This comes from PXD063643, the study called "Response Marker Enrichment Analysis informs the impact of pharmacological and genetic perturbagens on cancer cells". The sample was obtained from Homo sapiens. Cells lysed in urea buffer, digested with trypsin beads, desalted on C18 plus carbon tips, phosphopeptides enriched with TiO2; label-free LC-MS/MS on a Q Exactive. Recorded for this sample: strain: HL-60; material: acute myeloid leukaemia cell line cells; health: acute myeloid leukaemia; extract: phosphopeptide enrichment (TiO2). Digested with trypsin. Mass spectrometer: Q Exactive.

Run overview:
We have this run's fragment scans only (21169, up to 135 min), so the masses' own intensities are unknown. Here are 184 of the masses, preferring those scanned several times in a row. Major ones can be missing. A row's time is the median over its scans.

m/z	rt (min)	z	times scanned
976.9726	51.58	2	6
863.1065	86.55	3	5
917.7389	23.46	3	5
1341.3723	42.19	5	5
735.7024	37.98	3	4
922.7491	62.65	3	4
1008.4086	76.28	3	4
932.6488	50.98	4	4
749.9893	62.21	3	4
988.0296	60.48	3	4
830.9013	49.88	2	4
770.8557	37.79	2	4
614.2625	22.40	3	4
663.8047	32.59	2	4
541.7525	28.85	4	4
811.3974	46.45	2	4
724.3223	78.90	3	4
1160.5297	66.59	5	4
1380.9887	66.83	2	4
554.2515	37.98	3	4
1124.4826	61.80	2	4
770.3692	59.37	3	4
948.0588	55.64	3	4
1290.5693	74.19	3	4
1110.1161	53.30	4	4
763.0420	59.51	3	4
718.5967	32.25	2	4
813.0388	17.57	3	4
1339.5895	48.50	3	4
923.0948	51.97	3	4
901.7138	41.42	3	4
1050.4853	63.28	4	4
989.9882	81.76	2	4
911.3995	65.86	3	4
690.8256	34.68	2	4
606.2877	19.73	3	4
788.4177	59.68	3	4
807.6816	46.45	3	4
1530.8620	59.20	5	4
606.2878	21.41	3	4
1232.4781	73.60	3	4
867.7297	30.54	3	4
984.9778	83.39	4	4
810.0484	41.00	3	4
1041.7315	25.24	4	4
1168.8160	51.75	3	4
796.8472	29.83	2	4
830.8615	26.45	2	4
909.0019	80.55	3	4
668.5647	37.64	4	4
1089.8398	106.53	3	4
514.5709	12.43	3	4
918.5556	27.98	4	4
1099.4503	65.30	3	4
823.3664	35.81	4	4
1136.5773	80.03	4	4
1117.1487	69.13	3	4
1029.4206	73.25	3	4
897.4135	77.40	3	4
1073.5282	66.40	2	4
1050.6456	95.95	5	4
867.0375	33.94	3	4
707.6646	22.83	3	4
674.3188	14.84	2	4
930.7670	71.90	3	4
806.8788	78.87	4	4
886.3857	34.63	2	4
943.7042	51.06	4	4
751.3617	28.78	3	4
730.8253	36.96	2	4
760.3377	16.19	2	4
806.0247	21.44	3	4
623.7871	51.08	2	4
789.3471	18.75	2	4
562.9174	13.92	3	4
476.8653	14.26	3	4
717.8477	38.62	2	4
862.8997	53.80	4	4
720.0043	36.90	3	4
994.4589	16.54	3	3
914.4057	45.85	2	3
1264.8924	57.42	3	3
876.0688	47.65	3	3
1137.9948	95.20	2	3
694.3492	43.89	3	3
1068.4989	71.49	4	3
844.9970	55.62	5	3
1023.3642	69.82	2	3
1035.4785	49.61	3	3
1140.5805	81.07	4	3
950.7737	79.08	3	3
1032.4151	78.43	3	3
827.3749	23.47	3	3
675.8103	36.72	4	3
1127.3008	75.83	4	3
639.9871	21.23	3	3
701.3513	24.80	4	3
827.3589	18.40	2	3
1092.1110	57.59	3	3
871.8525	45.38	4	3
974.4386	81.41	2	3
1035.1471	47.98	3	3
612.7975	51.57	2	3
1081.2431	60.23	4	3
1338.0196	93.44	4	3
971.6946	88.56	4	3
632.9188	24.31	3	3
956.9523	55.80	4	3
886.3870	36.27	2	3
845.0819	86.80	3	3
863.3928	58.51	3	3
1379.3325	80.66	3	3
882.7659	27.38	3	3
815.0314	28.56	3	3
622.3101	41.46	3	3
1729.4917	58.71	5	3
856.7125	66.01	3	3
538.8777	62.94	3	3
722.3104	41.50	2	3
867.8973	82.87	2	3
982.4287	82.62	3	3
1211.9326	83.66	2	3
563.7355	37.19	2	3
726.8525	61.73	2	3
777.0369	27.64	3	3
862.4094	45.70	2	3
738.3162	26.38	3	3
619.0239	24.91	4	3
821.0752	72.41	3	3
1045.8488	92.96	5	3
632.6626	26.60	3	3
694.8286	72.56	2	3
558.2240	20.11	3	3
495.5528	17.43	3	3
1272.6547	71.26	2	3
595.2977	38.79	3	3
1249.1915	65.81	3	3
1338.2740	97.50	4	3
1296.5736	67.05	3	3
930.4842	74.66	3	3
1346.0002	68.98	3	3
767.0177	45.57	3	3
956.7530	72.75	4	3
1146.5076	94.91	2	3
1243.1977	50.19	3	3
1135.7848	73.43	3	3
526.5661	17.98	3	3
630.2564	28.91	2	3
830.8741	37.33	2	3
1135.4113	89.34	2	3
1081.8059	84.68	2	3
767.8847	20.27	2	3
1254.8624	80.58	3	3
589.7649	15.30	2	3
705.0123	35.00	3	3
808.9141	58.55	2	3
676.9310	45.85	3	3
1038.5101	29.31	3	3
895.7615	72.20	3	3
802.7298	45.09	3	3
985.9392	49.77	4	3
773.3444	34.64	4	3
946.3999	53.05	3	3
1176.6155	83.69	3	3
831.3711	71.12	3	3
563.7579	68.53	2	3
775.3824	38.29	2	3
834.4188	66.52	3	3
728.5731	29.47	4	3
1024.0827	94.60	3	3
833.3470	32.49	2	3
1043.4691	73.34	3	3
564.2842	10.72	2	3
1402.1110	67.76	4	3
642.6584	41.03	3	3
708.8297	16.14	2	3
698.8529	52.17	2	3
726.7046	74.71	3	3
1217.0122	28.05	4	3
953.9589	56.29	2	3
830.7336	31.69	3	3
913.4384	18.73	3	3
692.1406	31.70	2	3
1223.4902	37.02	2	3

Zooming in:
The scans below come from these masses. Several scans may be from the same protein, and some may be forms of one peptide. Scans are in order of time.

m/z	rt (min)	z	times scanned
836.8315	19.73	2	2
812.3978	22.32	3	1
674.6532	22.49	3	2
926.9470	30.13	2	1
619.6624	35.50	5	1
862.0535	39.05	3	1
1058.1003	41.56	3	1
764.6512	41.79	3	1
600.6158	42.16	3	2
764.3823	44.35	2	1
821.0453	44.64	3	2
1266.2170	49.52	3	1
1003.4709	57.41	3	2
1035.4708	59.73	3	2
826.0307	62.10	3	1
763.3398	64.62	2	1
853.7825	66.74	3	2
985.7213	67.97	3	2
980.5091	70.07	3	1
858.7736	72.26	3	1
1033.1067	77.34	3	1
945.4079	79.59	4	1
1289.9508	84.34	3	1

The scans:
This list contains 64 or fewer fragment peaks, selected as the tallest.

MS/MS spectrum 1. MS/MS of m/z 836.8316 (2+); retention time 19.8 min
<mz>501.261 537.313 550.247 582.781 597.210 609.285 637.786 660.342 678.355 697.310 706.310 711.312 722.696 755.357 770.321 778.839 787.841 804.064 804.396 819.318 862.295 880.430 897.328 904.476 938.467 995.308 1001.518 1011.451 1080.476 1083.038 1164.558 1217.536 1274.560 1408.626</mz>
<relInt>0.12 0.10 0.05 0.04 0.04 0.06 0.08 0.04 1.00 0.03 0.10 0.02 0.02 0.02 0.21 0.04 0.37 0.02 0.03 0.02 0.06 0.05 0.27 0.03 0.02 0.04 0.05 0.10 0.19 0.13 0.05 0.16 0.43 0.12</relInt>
Fragment ions: 678.355 y6 | 880.430 y8 +SD | 1011.451 y9 +M | 995.308 b8 | 660.342 y6-H2O | 1080.476 y10-H3PO4 | 1217.536 y11-H3PO4 | 1274.560 y12-H3PO4 | 637.786 y12-H3PO4 2+ | 706.310 y13-H3PO4 2+ | 897.328 b8-H3PO4 | 787.841 parent-H3PO4 2+
Likeliest peptide: YHGHS[+79.9663]MSDPGVSYR [probable]
Source protein: Pyruvate dehydrogenase E1 component subunit alpha, somatic form, mitochondrial (PDHA1, P08559) (or a close relative)

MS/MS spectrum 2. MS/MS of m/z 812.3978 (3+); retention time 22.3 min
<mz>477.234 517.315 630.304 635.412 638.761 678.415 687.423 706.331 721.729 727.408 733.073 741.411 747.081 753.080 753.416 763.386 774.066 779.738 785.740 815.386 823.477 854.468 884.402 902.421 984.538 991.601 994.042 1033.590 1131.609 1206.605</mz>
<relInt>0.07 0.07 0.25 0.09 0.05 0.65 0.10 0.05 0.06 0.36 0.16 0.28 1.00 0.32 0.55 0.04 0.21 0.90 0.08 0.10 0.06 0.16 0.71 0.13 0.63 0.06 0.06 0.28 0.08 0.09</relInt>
Fragment ions: 1131.609 y9 | 727.408 y12 2+ +PPK | 630.304 b6 | 815.386 b8 +AN | 517.315 y9-H3PO4 2+ | 678.415 y12-H3PO4 2+ | 854.468 y15-H3PO4 2+ | 884.402 b9-H3PO4 | 1206.605 b12-H3PO4 | 779.738 parent-H3PO4 3+
Likeliest peptide: RVGMADANS[+79.9663]PPKPLSKPRT[+79.9663]PR [favoured]; or RVGMADANS[+79.9663]PPKPLS[+79.9663]KPRTPR [outside chance]
The fragments leave the site open.
Source protein: DNA (cytosine-5)-methyltransferase 1 (DNMT1, P26358)

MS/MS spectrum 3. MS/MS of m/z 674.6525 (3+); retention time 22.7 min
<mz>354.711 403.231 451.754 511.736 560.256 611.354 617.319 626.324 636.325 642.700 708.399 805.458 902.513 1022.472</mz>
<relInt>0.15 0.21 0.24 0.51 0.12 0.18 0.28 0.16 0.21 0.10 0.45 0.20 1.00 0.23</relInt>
Fragment ions: 611.354 y5 | 708.399 y6 +P | 354.711 y6 2+ | 805.458 y7 +P | 403.231 y7 2+ | 902.513 y8 +P | 451.754 y8 2+ | 1022.472 b9-H3PO4 | 511.736 b9-H3PO4 2+ | 560.256 b10-H3PO4 2+
Likeliest peptide: SELHQDRSS[+79.9663]PPPPLPER [uncertain]; or S[+79.9663]ELHQDRSSPPPPLPER [outside chance]; or SELHQDRS[+79.9663]SPPPPLPER [outside chance]
The fragments leave the site open.
Source protein: Tyrosine-protein phosphatase non-receptor type 22 (PTPN22, Q9Y2R2)

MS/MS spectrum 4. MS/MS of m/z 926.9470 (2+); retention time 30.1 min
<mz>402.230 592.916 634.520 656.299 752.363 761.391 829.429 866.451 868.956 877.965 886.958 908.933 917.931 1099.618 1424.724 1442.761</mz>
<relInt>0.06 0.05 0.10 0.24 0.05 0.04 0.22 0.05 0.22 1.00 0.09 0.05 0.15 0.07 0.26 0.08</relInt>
Fragment ions: 402.230 y4 | 761.391 y7 +MDL | 1099.618 y10 +PIK | 656.299 b6-H3PO4 | 866.451 b8-H3PO4 | 1424.724 b13-H3PO4 | 877.965 parent-H3PO4 2+ | 917.931 parent-H2O 2+
Likeliest peptide: ETERAS[+79.9663]PIKMDLAPSK [favoured]; or ET[+79.9663]ERASPIKMDLAPSK [outside chance]
The fragments leave the site open.
Source protein: Microtubule-associated protein 4 (MAP4, P27816)

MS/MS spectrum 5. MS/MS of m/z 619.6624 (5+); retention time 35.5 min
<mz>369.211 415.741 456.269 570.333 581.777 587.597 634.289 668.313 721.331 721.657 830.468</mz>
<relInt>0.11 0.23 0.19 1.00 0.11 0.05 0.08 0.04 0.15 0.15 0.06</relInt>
Fragment ions: 830.468 y8 | 415.741 y8 2+ | 581.777 y11 2+ +GC[+57.0215]D
Likeliest peptide: AGEPNSPDAEEANS[+79.9663]PDVTAGC[+57.0215]DPAGVHPPR [outside chance]; or AGEPNS[+79.9663]PDAEEANSPDVTAGC[+57.0215]DPAGVHPPR [outside chance]
The fragments leave the site open.
Source protein: RNA cytosine C(5)-methyltransferase NSUN2 (NSUN2, Q08J23), if the peptide is right

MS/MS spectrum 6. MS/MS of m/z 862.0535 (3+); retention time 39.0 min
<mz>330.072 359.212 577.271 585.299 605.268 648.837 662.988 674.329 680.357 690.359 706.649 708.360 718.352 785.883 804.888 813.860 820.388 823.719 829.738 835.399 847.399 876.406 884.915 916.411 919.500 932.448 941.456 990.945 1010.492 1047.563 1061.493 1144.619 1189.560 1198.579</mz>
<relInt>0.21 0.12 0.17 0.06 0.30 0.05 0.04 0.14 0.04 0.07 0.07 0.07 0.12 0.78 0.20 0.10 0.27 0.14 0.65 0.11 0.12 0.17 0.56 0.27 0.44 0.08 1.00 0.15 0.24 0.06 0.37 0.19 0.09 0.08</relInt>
Fragment ions: 585.299 y5 | 835.399 y7 +YS | 1061.493 y9 +PE | 1189.560 y10 +Q | 785.883 y13 2+ +PQR | 605.268 b5 | 718.352 b6 +L | 847.399 b7 +E | 820.388 y14-H3PO4 2+ | 884.915 y15-H3PO4 2+ | 941.456 y16-H3PO4 2+ | 916.411 b8-H3PO4 | 577.271 a5 | 690.359 a6
Likeliest peptide: [-17.0265]-QQDLHLES[+79.9663]PQRQPEYSPESPR [probable]
Source protein: Coiled-coil domain-containing protein 86 (CCDC86, Q9H6F5)

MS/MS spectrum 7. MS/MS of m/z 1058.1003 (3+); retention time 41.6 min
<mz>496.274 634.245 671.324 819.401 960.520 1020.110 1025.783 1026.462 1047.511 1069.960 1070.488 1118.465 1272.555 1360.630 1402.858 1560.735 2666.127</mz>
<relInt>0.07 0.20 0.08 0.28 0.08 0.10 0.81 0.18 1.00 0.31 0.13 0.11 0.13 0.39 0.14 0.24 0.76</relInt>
Fragment ions: 819.401 b7 | 1047.511 b9 +VE | 1360.630 b12 +PTD | 1560.735 b14 +AE
Likeliest peptide: REFITGDVEPTDAESEWHS[+79.9663]ENEEEEK [uncertain]; or REFITGDVEPTDAES[+79.9663]EWHSENEEEEK [outside chance]
The fragments leave the site open.
Source protein: Nucleosome assembly protein 1-like 4 (NAP1L4, Q99733), if the peptide is right

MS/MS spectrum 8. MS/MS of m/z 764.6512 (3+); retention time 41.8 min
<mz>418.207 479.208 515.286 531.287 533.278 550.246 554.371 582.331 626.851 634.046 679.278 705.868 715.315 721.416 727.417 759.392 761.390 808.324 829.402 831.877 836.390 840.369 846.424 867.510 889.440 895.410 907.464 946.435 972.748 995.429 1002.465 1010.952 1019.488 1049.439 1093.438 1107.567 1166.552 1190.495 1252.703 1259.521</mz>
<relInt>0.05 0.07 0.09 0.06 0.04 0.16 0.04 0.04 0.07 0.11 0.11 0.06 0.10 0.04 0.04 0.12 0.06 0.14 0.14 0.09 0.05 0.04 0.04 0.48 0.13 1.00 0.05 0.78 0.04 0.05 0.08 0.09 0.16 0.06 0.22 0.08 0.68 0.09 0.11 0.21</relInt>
Fragment ions: 479.208 y4 | 550.246 y5 +A | 679.278 y6 +E | 808.324 y7 +E | 1093.438 y10 +PGM | 836.390 b8 | 1259.521 y12-H3PO4 | 895.410 y17-H3PO4 2+
Likeliest peptide: SSETGAFRVPS[+79.9663]PGMEEAGC[+57.0215]SR [probable]
Source protein: BRCA1-A complex subunit RAP80 (UIMC1, Q96RL1)

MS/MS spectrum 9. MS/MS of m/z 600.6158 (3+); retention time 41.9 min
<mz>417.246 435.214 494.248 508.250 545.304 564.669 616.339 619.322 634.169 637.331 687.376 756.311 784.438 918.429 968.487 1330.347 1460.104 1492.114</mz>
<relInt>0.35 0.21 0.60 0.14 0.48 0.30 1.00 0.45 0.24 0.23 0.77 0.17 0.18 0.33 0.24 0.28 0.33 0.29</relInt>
Fragment ions: 417.246 y3 +LER | 545.304 y4 +Q | 616.339 y5 +A | 687.376 y6 +A | 784.438 y7 +P | 637.331 b6 | 968.487 y9-H3PO4 | 619.322 b6-H2O | 918.429 b9-H3PO4 | 508.250 b10-H3PO4 2+
Likeliest peptide: [+42.0106]-AALHTTPDS[+79.9663]PAAQLER [probable]
Source protein: Zinc finger protein 316 (ZNF316, A6NFI3)

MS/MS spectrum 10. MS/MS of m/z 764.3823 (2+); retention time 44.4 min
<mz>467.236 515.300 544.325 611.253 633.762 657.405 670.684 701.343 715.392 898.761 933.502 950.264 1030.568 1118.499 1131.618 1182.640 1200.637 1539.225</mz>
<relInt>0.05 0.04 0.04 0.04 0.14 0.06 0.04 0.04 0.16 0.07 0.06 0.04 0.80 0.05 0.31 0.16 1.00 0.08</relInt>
Fragment ions: 544.325 y4 | 657.405 y5 +L | 1030.568 y8 +PFE | 1131.618 y9 +T | 1200.637 y10-H3PO4 | 715.392 parent-H3PO4 2+
Likeliest peptide: TKS[+79.9663]TPFELIQQR [probable]; or TKST[+79.9663]PFELIQQR [outside chance]; or T[+79.9663]KSTPFELIQQR [outside chance]
The fragments leave the site open.
Source protein: Tyrosine-protein phosphatase non-receptor type 22 (PTPN22, Q9Y2R2)

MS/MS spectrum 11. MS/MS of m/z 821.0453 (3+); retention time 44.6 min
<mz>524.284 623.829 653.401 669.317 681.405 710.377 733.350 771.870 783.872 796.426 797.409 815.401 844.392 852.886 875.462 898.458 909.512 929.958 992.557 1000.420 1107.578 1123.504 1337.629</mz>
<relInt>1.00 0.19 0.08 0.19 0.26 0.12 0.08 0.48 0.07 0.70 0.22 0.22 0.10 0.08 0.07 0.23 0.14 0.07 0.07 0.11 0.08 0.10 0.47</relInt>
Fragment ions: 524.284 y5 | 710.377 y7 +SV | 797.409 y8 +S | 898.458 y9 +T | 681.405 b6 | 796.426 b7 +D | 909.512 b8 +L | 992.557 b9-H3PO4 | 1107.578 b10-H3PO4 | 1337.629 b12-H3PO4 | 669.317 b12-H3PO4 2+ | 733.350 b13-H3PO4 2+ | 783.872 b14-H3PO4 2+ | 653.401 a6
Likeliest peptide: IRQPSVDLT[+79.9663]DDDQTSSVPHSAI [probable]
Source protein: Centrosomal protein of 170 kDa (CEP170, Q5SW79)

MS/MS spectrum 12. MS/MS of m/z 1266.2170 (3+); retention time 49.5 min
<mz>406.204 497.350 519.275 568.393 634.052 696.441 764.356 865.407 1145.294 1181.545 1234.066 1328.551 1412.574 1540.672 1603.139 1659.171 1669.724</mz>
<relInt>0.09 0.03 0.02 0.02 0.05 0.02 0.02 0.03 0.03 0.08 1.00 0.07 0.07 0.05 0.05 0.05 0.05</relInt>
Fragment ions: 519.275 y5 | 764.356 y7 +MN | 865.407 y8 +T | 1181.545 y12 | 497.350 b5 | 568.393 b6 +A | 696.441 b7 +Q
Likeliest peptide: KAALLAQY[+79.9663]ADVTDEEDEADEKDDSGATTMNIGSDK [outside chance]; or KAALLAQYADVT[+79.9663]DEEDEADEKDDSGATTMNIGSDK [outside chance]
The fragments leave the site open.
Source protein: Coiled-coil domain-containing protein 43 (CCDC43, Q96MW1), if the peptide is right

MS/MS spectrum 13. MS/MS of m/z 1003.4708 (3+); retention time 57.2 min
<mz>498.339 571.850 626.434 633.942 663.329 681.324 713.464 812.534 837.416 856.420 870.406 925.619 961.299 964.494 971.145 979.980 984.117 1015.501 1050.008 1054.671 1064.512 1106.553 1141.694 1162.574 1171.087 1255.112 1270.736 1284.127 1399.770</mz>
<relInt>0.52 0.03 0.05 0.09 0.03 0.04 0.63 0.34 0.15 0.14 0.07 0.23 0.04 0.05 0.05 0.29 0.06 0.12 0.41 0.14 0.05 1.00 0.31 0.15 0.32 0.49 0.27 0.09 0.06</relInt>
Fragment ions: 498.339 y4 | 626.434 y5 +K | 713.464 y6 +S | 812.534 y7 +V | 925.619 y8 +L | 1054.671 y9 +E | 1141.694 y10 +S | 1270.736 y11 +E | 1399.770 y12 +E | 979.980 y17 2+ | 1015.501 y18 2+ +A | 1050.008 y19-H3PO4 2+ | 1106.553 y20-H3PO4 2+ | 1255.112 y23-H3PO4 2+ | 681.324 b8-H2O
Likeliest peptide: LSGSGPAELS[+79.9663]AGEDEEEESELVSKPLLR [secure]
Source protein: Rho GTPase-activating protein 9 (ARHGAP9, Q9BRR9)

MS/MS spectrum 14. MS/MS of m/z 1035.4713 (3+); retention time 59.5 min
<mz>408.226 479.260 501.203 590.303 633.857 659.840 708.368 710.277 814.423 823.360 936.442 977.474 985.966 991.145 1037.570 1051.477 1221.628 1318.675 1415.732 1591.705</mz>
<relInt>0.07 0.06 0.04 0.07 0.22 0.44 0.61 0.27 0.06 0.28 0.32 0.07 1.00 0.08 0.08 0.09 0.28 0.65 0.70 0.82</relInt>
Fragment ions: 408.226 y3 +FNK | 479.260 y4 +A | 1221.628 y11 | 1318.675 y12 +P | 659.840 y12 2+ | 1415.732 y13 +P | 708.368 y13 2+ | 710.277 b6 | 823.360 b7 +L | 936.442 b8 +L | 1051.477 b9 +D | 590.303 y5-NH3 | 1591.705 b14-H3PO4
Likeliest peptide: HEDEQALLDQNS[+79.9663]QTPPPSPFSVQAFNK [favoured]; or HEDEQALLDQNSQT[+79.9663]PPPSPFSVQAFNK [outside chance]
The fragments leave the site open.
Source protein: E3 ubiquitin-protein ligase MYCBP2 (MYCBP2, O75592)

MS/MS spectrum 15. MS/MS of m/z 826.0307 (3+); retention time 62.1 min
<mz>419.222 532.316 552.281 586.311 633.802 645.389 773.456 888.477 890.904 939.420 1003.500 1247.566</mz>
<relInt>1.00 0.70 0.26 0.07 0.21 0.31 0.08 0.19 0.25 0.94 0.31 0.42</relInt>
Fragment ions: 419.222 y4 | 645.389 y6 +IL | 773.456 y7 +Q | 888.477 y8 +D | 1003.500 y9 +D | 1247.566 y11 +DE
Likeliest peptide: S[+79.9663]QLSFAEDISADEDDQILSQGK [uncertain]; or SQLS[+79.9663]FAEDISADEDDQILSQGK [outside chance]; or SQLSFAEDIS[+79.9663]ADEDDQILSQGK [outside chance]
The fragments leave the site open.
Source protein: Ribosomal RNA processing protein 1 homolog B (RRP1B, Q14684)

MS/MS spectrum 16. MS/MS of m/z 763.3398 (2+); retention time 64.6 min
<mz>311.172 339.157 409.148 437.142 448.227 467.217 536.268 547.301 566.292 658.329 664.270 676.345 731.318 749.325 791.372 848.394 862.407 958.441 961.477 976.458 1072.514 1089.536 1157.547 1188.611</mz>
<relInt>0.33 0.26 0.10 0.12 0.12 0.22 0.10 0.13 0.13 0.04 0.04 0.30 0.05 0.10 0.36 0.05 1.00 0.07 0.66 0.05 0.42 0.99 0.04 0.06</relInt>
Fragment ions: 676.345 y6 | 862.407 y7 +W | 664.270 b6 | 658.329 y6-H2O
Likeliest peptide: IC[+57.0215]MGMAWQSGTQR [uncertain]
Source protein: Isoform 3 of VIP36-like protein (LMAN2L, Q9H0V9-3), if the peptide is right

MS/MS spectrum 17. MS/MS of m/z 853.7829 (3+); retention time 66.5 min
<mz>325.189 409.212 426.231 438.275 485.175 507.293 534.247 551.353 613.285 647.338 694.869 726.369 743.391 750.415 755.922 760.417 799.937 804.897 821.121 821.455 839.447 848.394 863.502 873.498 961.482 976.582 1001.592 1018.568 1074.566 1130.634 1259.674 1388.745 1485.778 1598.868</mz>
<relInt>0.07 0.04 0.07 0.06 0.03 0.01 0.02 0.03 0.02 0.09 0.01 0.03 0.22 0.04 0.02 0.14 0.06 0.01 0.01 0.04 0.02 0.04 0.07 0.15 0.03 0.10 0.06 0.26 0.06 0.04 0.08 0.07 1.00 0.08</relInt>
Fragment ions: 534.247 y4 | 647.338 y5 +I | 760.417 y6 +I | 873.498 y7 +L | 1001.592 y8 +K | 1130.634 y9 +E | 1259.674 y10 +E | 1388.745 y11 +E | 694.869 y11 2+ | 1485.778 y12 +P | 743.391 y12 2+ | 1598.868 y13 +L | 799.937 y13 2+ | 1018.568 y17 2+ | 848.394 b7 | 961.482 b8 +L | 1074.566 b9 +L | 426.231 b4-H3PO4 | 750.415 b7-H3PO4 | 863.502 b8-H3PO4 | 976.582 b9-H3PO4 | 821.121 parent-H3PO4 3+ | 325.189 internal PQV | 551.353 internal PQVLL | 613.285 internal PEEEK | 726.369 internal PEEEKL | 821.455 parent-H3PO4 3+ M+1
Likeliest peptide: KDS[+79.9663]IPQVLLPEEEKLIIEETR [secure]
Source protein: Rho guanine nucleotide exchange factor 6 (ARHGEF6, Q15052)

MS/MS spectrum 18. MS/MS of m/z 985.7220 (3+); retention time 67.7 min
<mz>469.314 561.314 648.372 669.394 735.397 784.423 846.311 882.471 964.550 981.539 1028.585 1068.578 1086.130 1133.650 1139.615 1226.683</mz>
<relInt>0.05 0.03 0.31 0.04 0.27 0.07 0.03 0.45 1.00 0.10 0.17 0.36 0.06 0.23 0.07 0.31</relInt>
Fragment ions: 648.372 y6 | 735.397 y7 +S | 882.471 y8 +F | 981.539 y9 +V | 1068.578 y10 +S | 1139.615 y11 +A
Likeliest peptide: S[+79.9663]EDDSAKFDS[+79.9663]NEEDSASVFSPSFGLK [outside chance]; or S[+79.9663]EDDS[+79.9663]AKFDSNEEDSASVFSPSFGLK [outside chance]; or SEDDS[+79.9663]AKFDS[+79.9663]NEEDSASVFSPSFGLK [outside chance]; or S[+79.9663]EDDSAKFDSNEEDS[+79.9663]ASVFSPSFGLK [outside chance]
The fragments leave the site open.
Source protein: DNA topoisomerase 2-beta (TOP2B, Q02880), if the peptide is right

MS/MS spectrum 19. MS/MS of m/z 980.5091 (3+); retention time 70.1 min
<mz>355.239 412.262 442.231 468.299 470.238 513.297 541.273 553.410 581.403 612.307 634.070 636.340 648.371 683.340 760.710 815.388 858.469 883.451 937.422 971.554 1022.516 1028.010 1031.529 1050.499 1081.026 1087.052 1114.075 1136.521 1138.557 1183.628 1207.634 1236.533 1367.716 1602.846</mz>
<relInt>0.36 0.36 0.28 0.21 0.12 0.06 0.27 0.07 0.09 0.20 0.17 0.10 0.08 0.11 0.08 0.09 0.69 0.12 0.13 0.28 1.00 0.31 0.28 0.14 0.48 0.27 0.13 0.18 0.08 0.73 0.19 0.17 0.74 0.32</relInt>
Fragment ions: 412.262 y4 | 513.297 y5 +T | 858.469 y8 +PFT | 971.554 y9 +L | 1183.628 y11 +PD | 1367.716 y13 +PS | 581.403 b6 | 1031.529 y20-H3PO4 2+ | 442.231 internal PSEK
Likeliest peptide: LALLGLAQPSEKPSS[+79.9663]PSPDLPFTTPAPK [uncertain]; or LALLGLAQPS[+79.9663]EKPSSPSPDLPFTTPAPK [outside chance]; or LALLGLAQPSEKPS[+79.9663]SPSPDLPFTTPAPK [outside chance]
The fragments leave the site open.
Source protein: Cyanocobalamin reductase / alkylcobalamin dealkylase (MMACHC, Q9Y4U1)

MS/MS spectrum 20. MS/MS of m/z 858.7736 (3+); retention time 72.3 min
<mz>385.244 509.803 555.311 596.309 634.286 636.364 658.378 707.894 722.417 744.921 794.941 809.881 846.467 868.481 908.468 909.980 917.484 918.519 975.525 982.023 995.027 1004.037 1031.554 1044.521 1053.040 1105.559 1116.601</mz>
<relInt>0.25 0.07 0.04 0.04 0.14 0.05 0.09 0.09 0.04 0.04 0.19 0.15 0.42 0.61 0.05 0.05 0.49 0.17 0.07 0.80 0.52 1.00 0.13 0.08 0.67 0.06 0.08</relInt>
Fragment ions: none
Likeliest peptide: unknown

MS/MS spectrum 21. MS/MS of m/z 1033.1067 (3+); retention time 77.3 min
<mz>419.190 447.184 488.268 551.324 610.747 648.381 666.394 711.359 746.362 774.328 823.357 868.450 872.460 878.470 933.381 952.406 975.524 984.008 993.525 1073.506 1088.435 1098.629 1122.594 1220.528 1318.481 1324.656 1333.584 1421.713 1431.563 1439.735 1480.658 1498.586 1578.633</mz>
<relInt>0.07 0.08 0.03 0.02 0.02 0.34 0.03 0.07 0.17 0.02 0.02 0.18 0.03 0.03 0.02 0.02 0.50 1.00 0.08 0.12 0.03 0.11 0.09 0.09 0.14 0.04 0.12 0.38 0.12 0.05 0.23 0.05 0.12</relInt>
Fragment ions: 746.362 y6 | 1073.506 y9 +PTE | 1318.481 b11 | 1431.563 b12 +I | 1578.633 b13 +F | 551.324 y5-H3PO4 | 648.381 y6-H3PO4 | 878.470 y8-H3PO4 | 975.524 y9-H3PO4 | 488.268 y9-H3PO4 2+ | 1122.594 y10-H3PO4 | 1324.656 y12-H3PO4 | 1421.713 y13-H3PO4 | 711.359 y13-H3PO4 2+ | 1333.584 b12-H3PO4 | 1480.658 b13-H3PO4 | 447.184 internal FPSD
Likeliest peptide: KTS[+79.9663]FDQDSDVDIFPSDFPTEPPS[+79.9663]LPR [outside chance]; or KTSFDQDS[+79.9663]DVDIFPSDFPTEPPS[+79.9663]LPR [outside chance]; or KT[+79.9663]SFDQDSDVDIFPSDFPTEPPS[+79.9663]LPR [outside chance]
The fragments leave the site open.
Source protein: DNA topoisomerase 2-beta (TOP2B, Q02880)

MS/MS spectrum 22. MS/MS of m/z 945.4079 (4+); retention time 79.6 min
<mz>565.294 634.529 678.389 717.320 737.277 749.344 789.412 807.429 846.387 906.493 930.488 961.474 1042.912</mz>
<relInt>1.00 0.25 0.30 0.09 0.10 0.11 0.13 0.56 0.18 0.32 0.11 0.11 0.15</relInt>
Fragment ions: 565.294 y5 | 678.389 y6 +I | 807.429 y7 +E | 906.493 y8 +V | 749.344 b6 | 789.412 y7-H2O
Likeliest peptide: VEKDYNDLFDGDDM[+15.9949]S[+79.9663]NAGDFLNDNAVEIPSFSK picked at isotope +1 [uncertain]
Source protein: WD repeat and HMG-box DNA-binding protein 1 (WDHD1, O75717), if the peptide is right

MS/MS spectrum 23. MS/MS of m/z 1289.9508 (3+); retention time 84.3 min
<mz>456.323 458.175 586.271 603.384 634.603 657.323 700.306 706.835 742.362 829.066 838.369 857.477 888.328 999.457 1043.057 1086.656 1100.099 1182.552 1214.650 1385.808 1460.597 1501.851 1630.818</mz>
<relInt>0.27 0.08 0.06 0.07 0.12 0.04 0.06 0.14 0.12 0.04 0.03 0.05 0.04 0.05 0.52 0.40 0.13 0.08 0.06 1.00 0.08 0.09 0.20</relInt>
Fragment ions: 456.323 y4 | 603.384 y5 +F | 1086.656 y10 | 1385.808 y13 +PTT | 1043.057 y19 2+ | 700.306 internal PNMDKN
Likeliest peptide: LLPSFQDS[+79.9663]EDDDDILPNMDKNPTTPSSVIFPLVK [outside chance]; or LLPS[+79.9663]FQDSEDDDDILPNMDKNPTTPSSVIFPLVK [outside chance]
The fragments leave the site open.
Source protein: Mis18-binding protein 1 (MIS18BP1, Q6P0N0), if the peptide is right

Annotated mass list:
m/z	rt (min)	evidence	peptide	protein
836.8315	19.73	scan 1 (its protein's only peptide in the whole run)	YHGHS[+79.9663]MSDPGVSYR	PDHA1 (or a close relative) (rests on one peptide)
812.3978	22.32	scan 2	RVGMADANS[+79.9663]PPKPLSKPRT[+79.9663]PR (site uncertain)	DNMT1
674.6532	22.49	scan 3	SELHQDRSS[+79.9663]PPPPLPER (site uncertain)	PTPN22
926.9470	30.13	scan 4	ETERAS[+79.9663]PIKMDLAPSK (site uncertain)	MAP4
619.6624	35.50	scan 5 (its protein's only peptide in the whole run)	AGEPNSPDAEEANS[+79.9663]PDVTAGC[+57.0215]DPAGVHPPR (only a guess)	NSUN2, if the peptide is right (rests on one peptide)
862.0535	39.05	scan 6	[-17.0265]-QQDLHLES[+79.9663]PQRQPEYSPESPR	CCDC86
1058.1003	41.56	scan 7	REFITGDVEPTDAESEWHS[+79.9663]ENEEEEK (only a guess)	NAP1L4, if the peptide is right
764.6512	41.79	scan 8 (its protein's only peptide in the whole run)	SSETGAFRVPS[+79.9663]PGMEEAGC[+57.0215]SR	UIMC1 (rests on one peptide)
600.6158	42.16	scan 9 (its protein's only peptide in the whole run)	[+42.0106]-AALHTTPDS[+79.9663]PAAQLER	ZNF316 (rests on one peptide)
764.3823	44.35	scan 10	TKS[+79.9663]TPFELIQQR (site uncertain)	PTPN22
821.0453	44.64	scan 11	IRQPSVDLT[+79.9663]DDDQTSSVPHSAI	CEP170
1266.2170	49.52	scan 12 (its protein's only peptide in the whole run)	KAALLAQY[+79.9663]ADVTDEEDEADEKDDSGATTMNIGSDK (only a guess)	CCDC43, if the peptide is right (rests on one peptide)
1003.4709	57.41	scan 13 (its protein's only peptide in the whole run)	LSGSGPAELS[+79.9663]AGEDEEEESELVSKPLLR	ARHGAP9 (rests on one peptide)
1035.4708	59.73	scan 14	HEDEQALLDQNS[+79.9663]QTPPPSPFSVQAFNK (site uncertain)	MYCBP2
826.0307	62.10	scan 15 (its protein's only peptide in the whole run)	S[+79.9663]QLSFAEDISADEDDQILSQGK (site uncertain)	RRP1B (rests on one peptide)
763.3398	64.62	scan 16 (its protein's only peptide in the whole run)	IC[+57.0215]MGMAWQSGTQR (only a guess)	LMAN2L, if the peptide is right (rests on one peptide)
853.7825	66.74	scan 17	KDS[+79.9663]IPQVLLPEEEKLIIEETR	ARHGEF6
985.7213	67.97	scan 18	S[+79.9663]EDDSAKFDS[+79.9663]NEEDSASVFSPSFGLK (only a guess)	TOP2B, if the peptide is right
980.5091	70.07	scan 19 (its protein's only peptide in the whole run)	LALLGLAQPSEKPSS[+79.9663]PSPDLPFTTPAPK (site uncertain)	MMACHC (rests on one peptide)
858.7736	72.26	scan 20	unlabelled	-
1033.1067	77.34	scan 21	KTS[+79.9663]FDQDSDVDIFPSDFPTEPPS[+79.9663]LPR (site uncertain)	TOP2B
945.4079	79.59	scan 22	VEKDYNDLFDGDDM[+15.9949]S[+79.9663]NAGDFLNDNAVEIPSFSK picked at isotope +1 (only a guess)	WDHD1, if the peptide is right
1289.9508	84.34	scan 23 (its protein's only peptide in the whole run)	LLPSFQDS[+79.9663]EDDDDILPNMDKNPTTPSSVIFPLVK (only a guess)	MIS18BP1, if the peptide is right (rests on one peptide)

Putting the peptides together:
- Scans 3 and 10: 2 peptides of Tyrosine-protein phosphatase non-receptor type 22 (PTPN22, Q9Y2R2). These scans cover residues 447-458 and 684-700 of its 807 residues.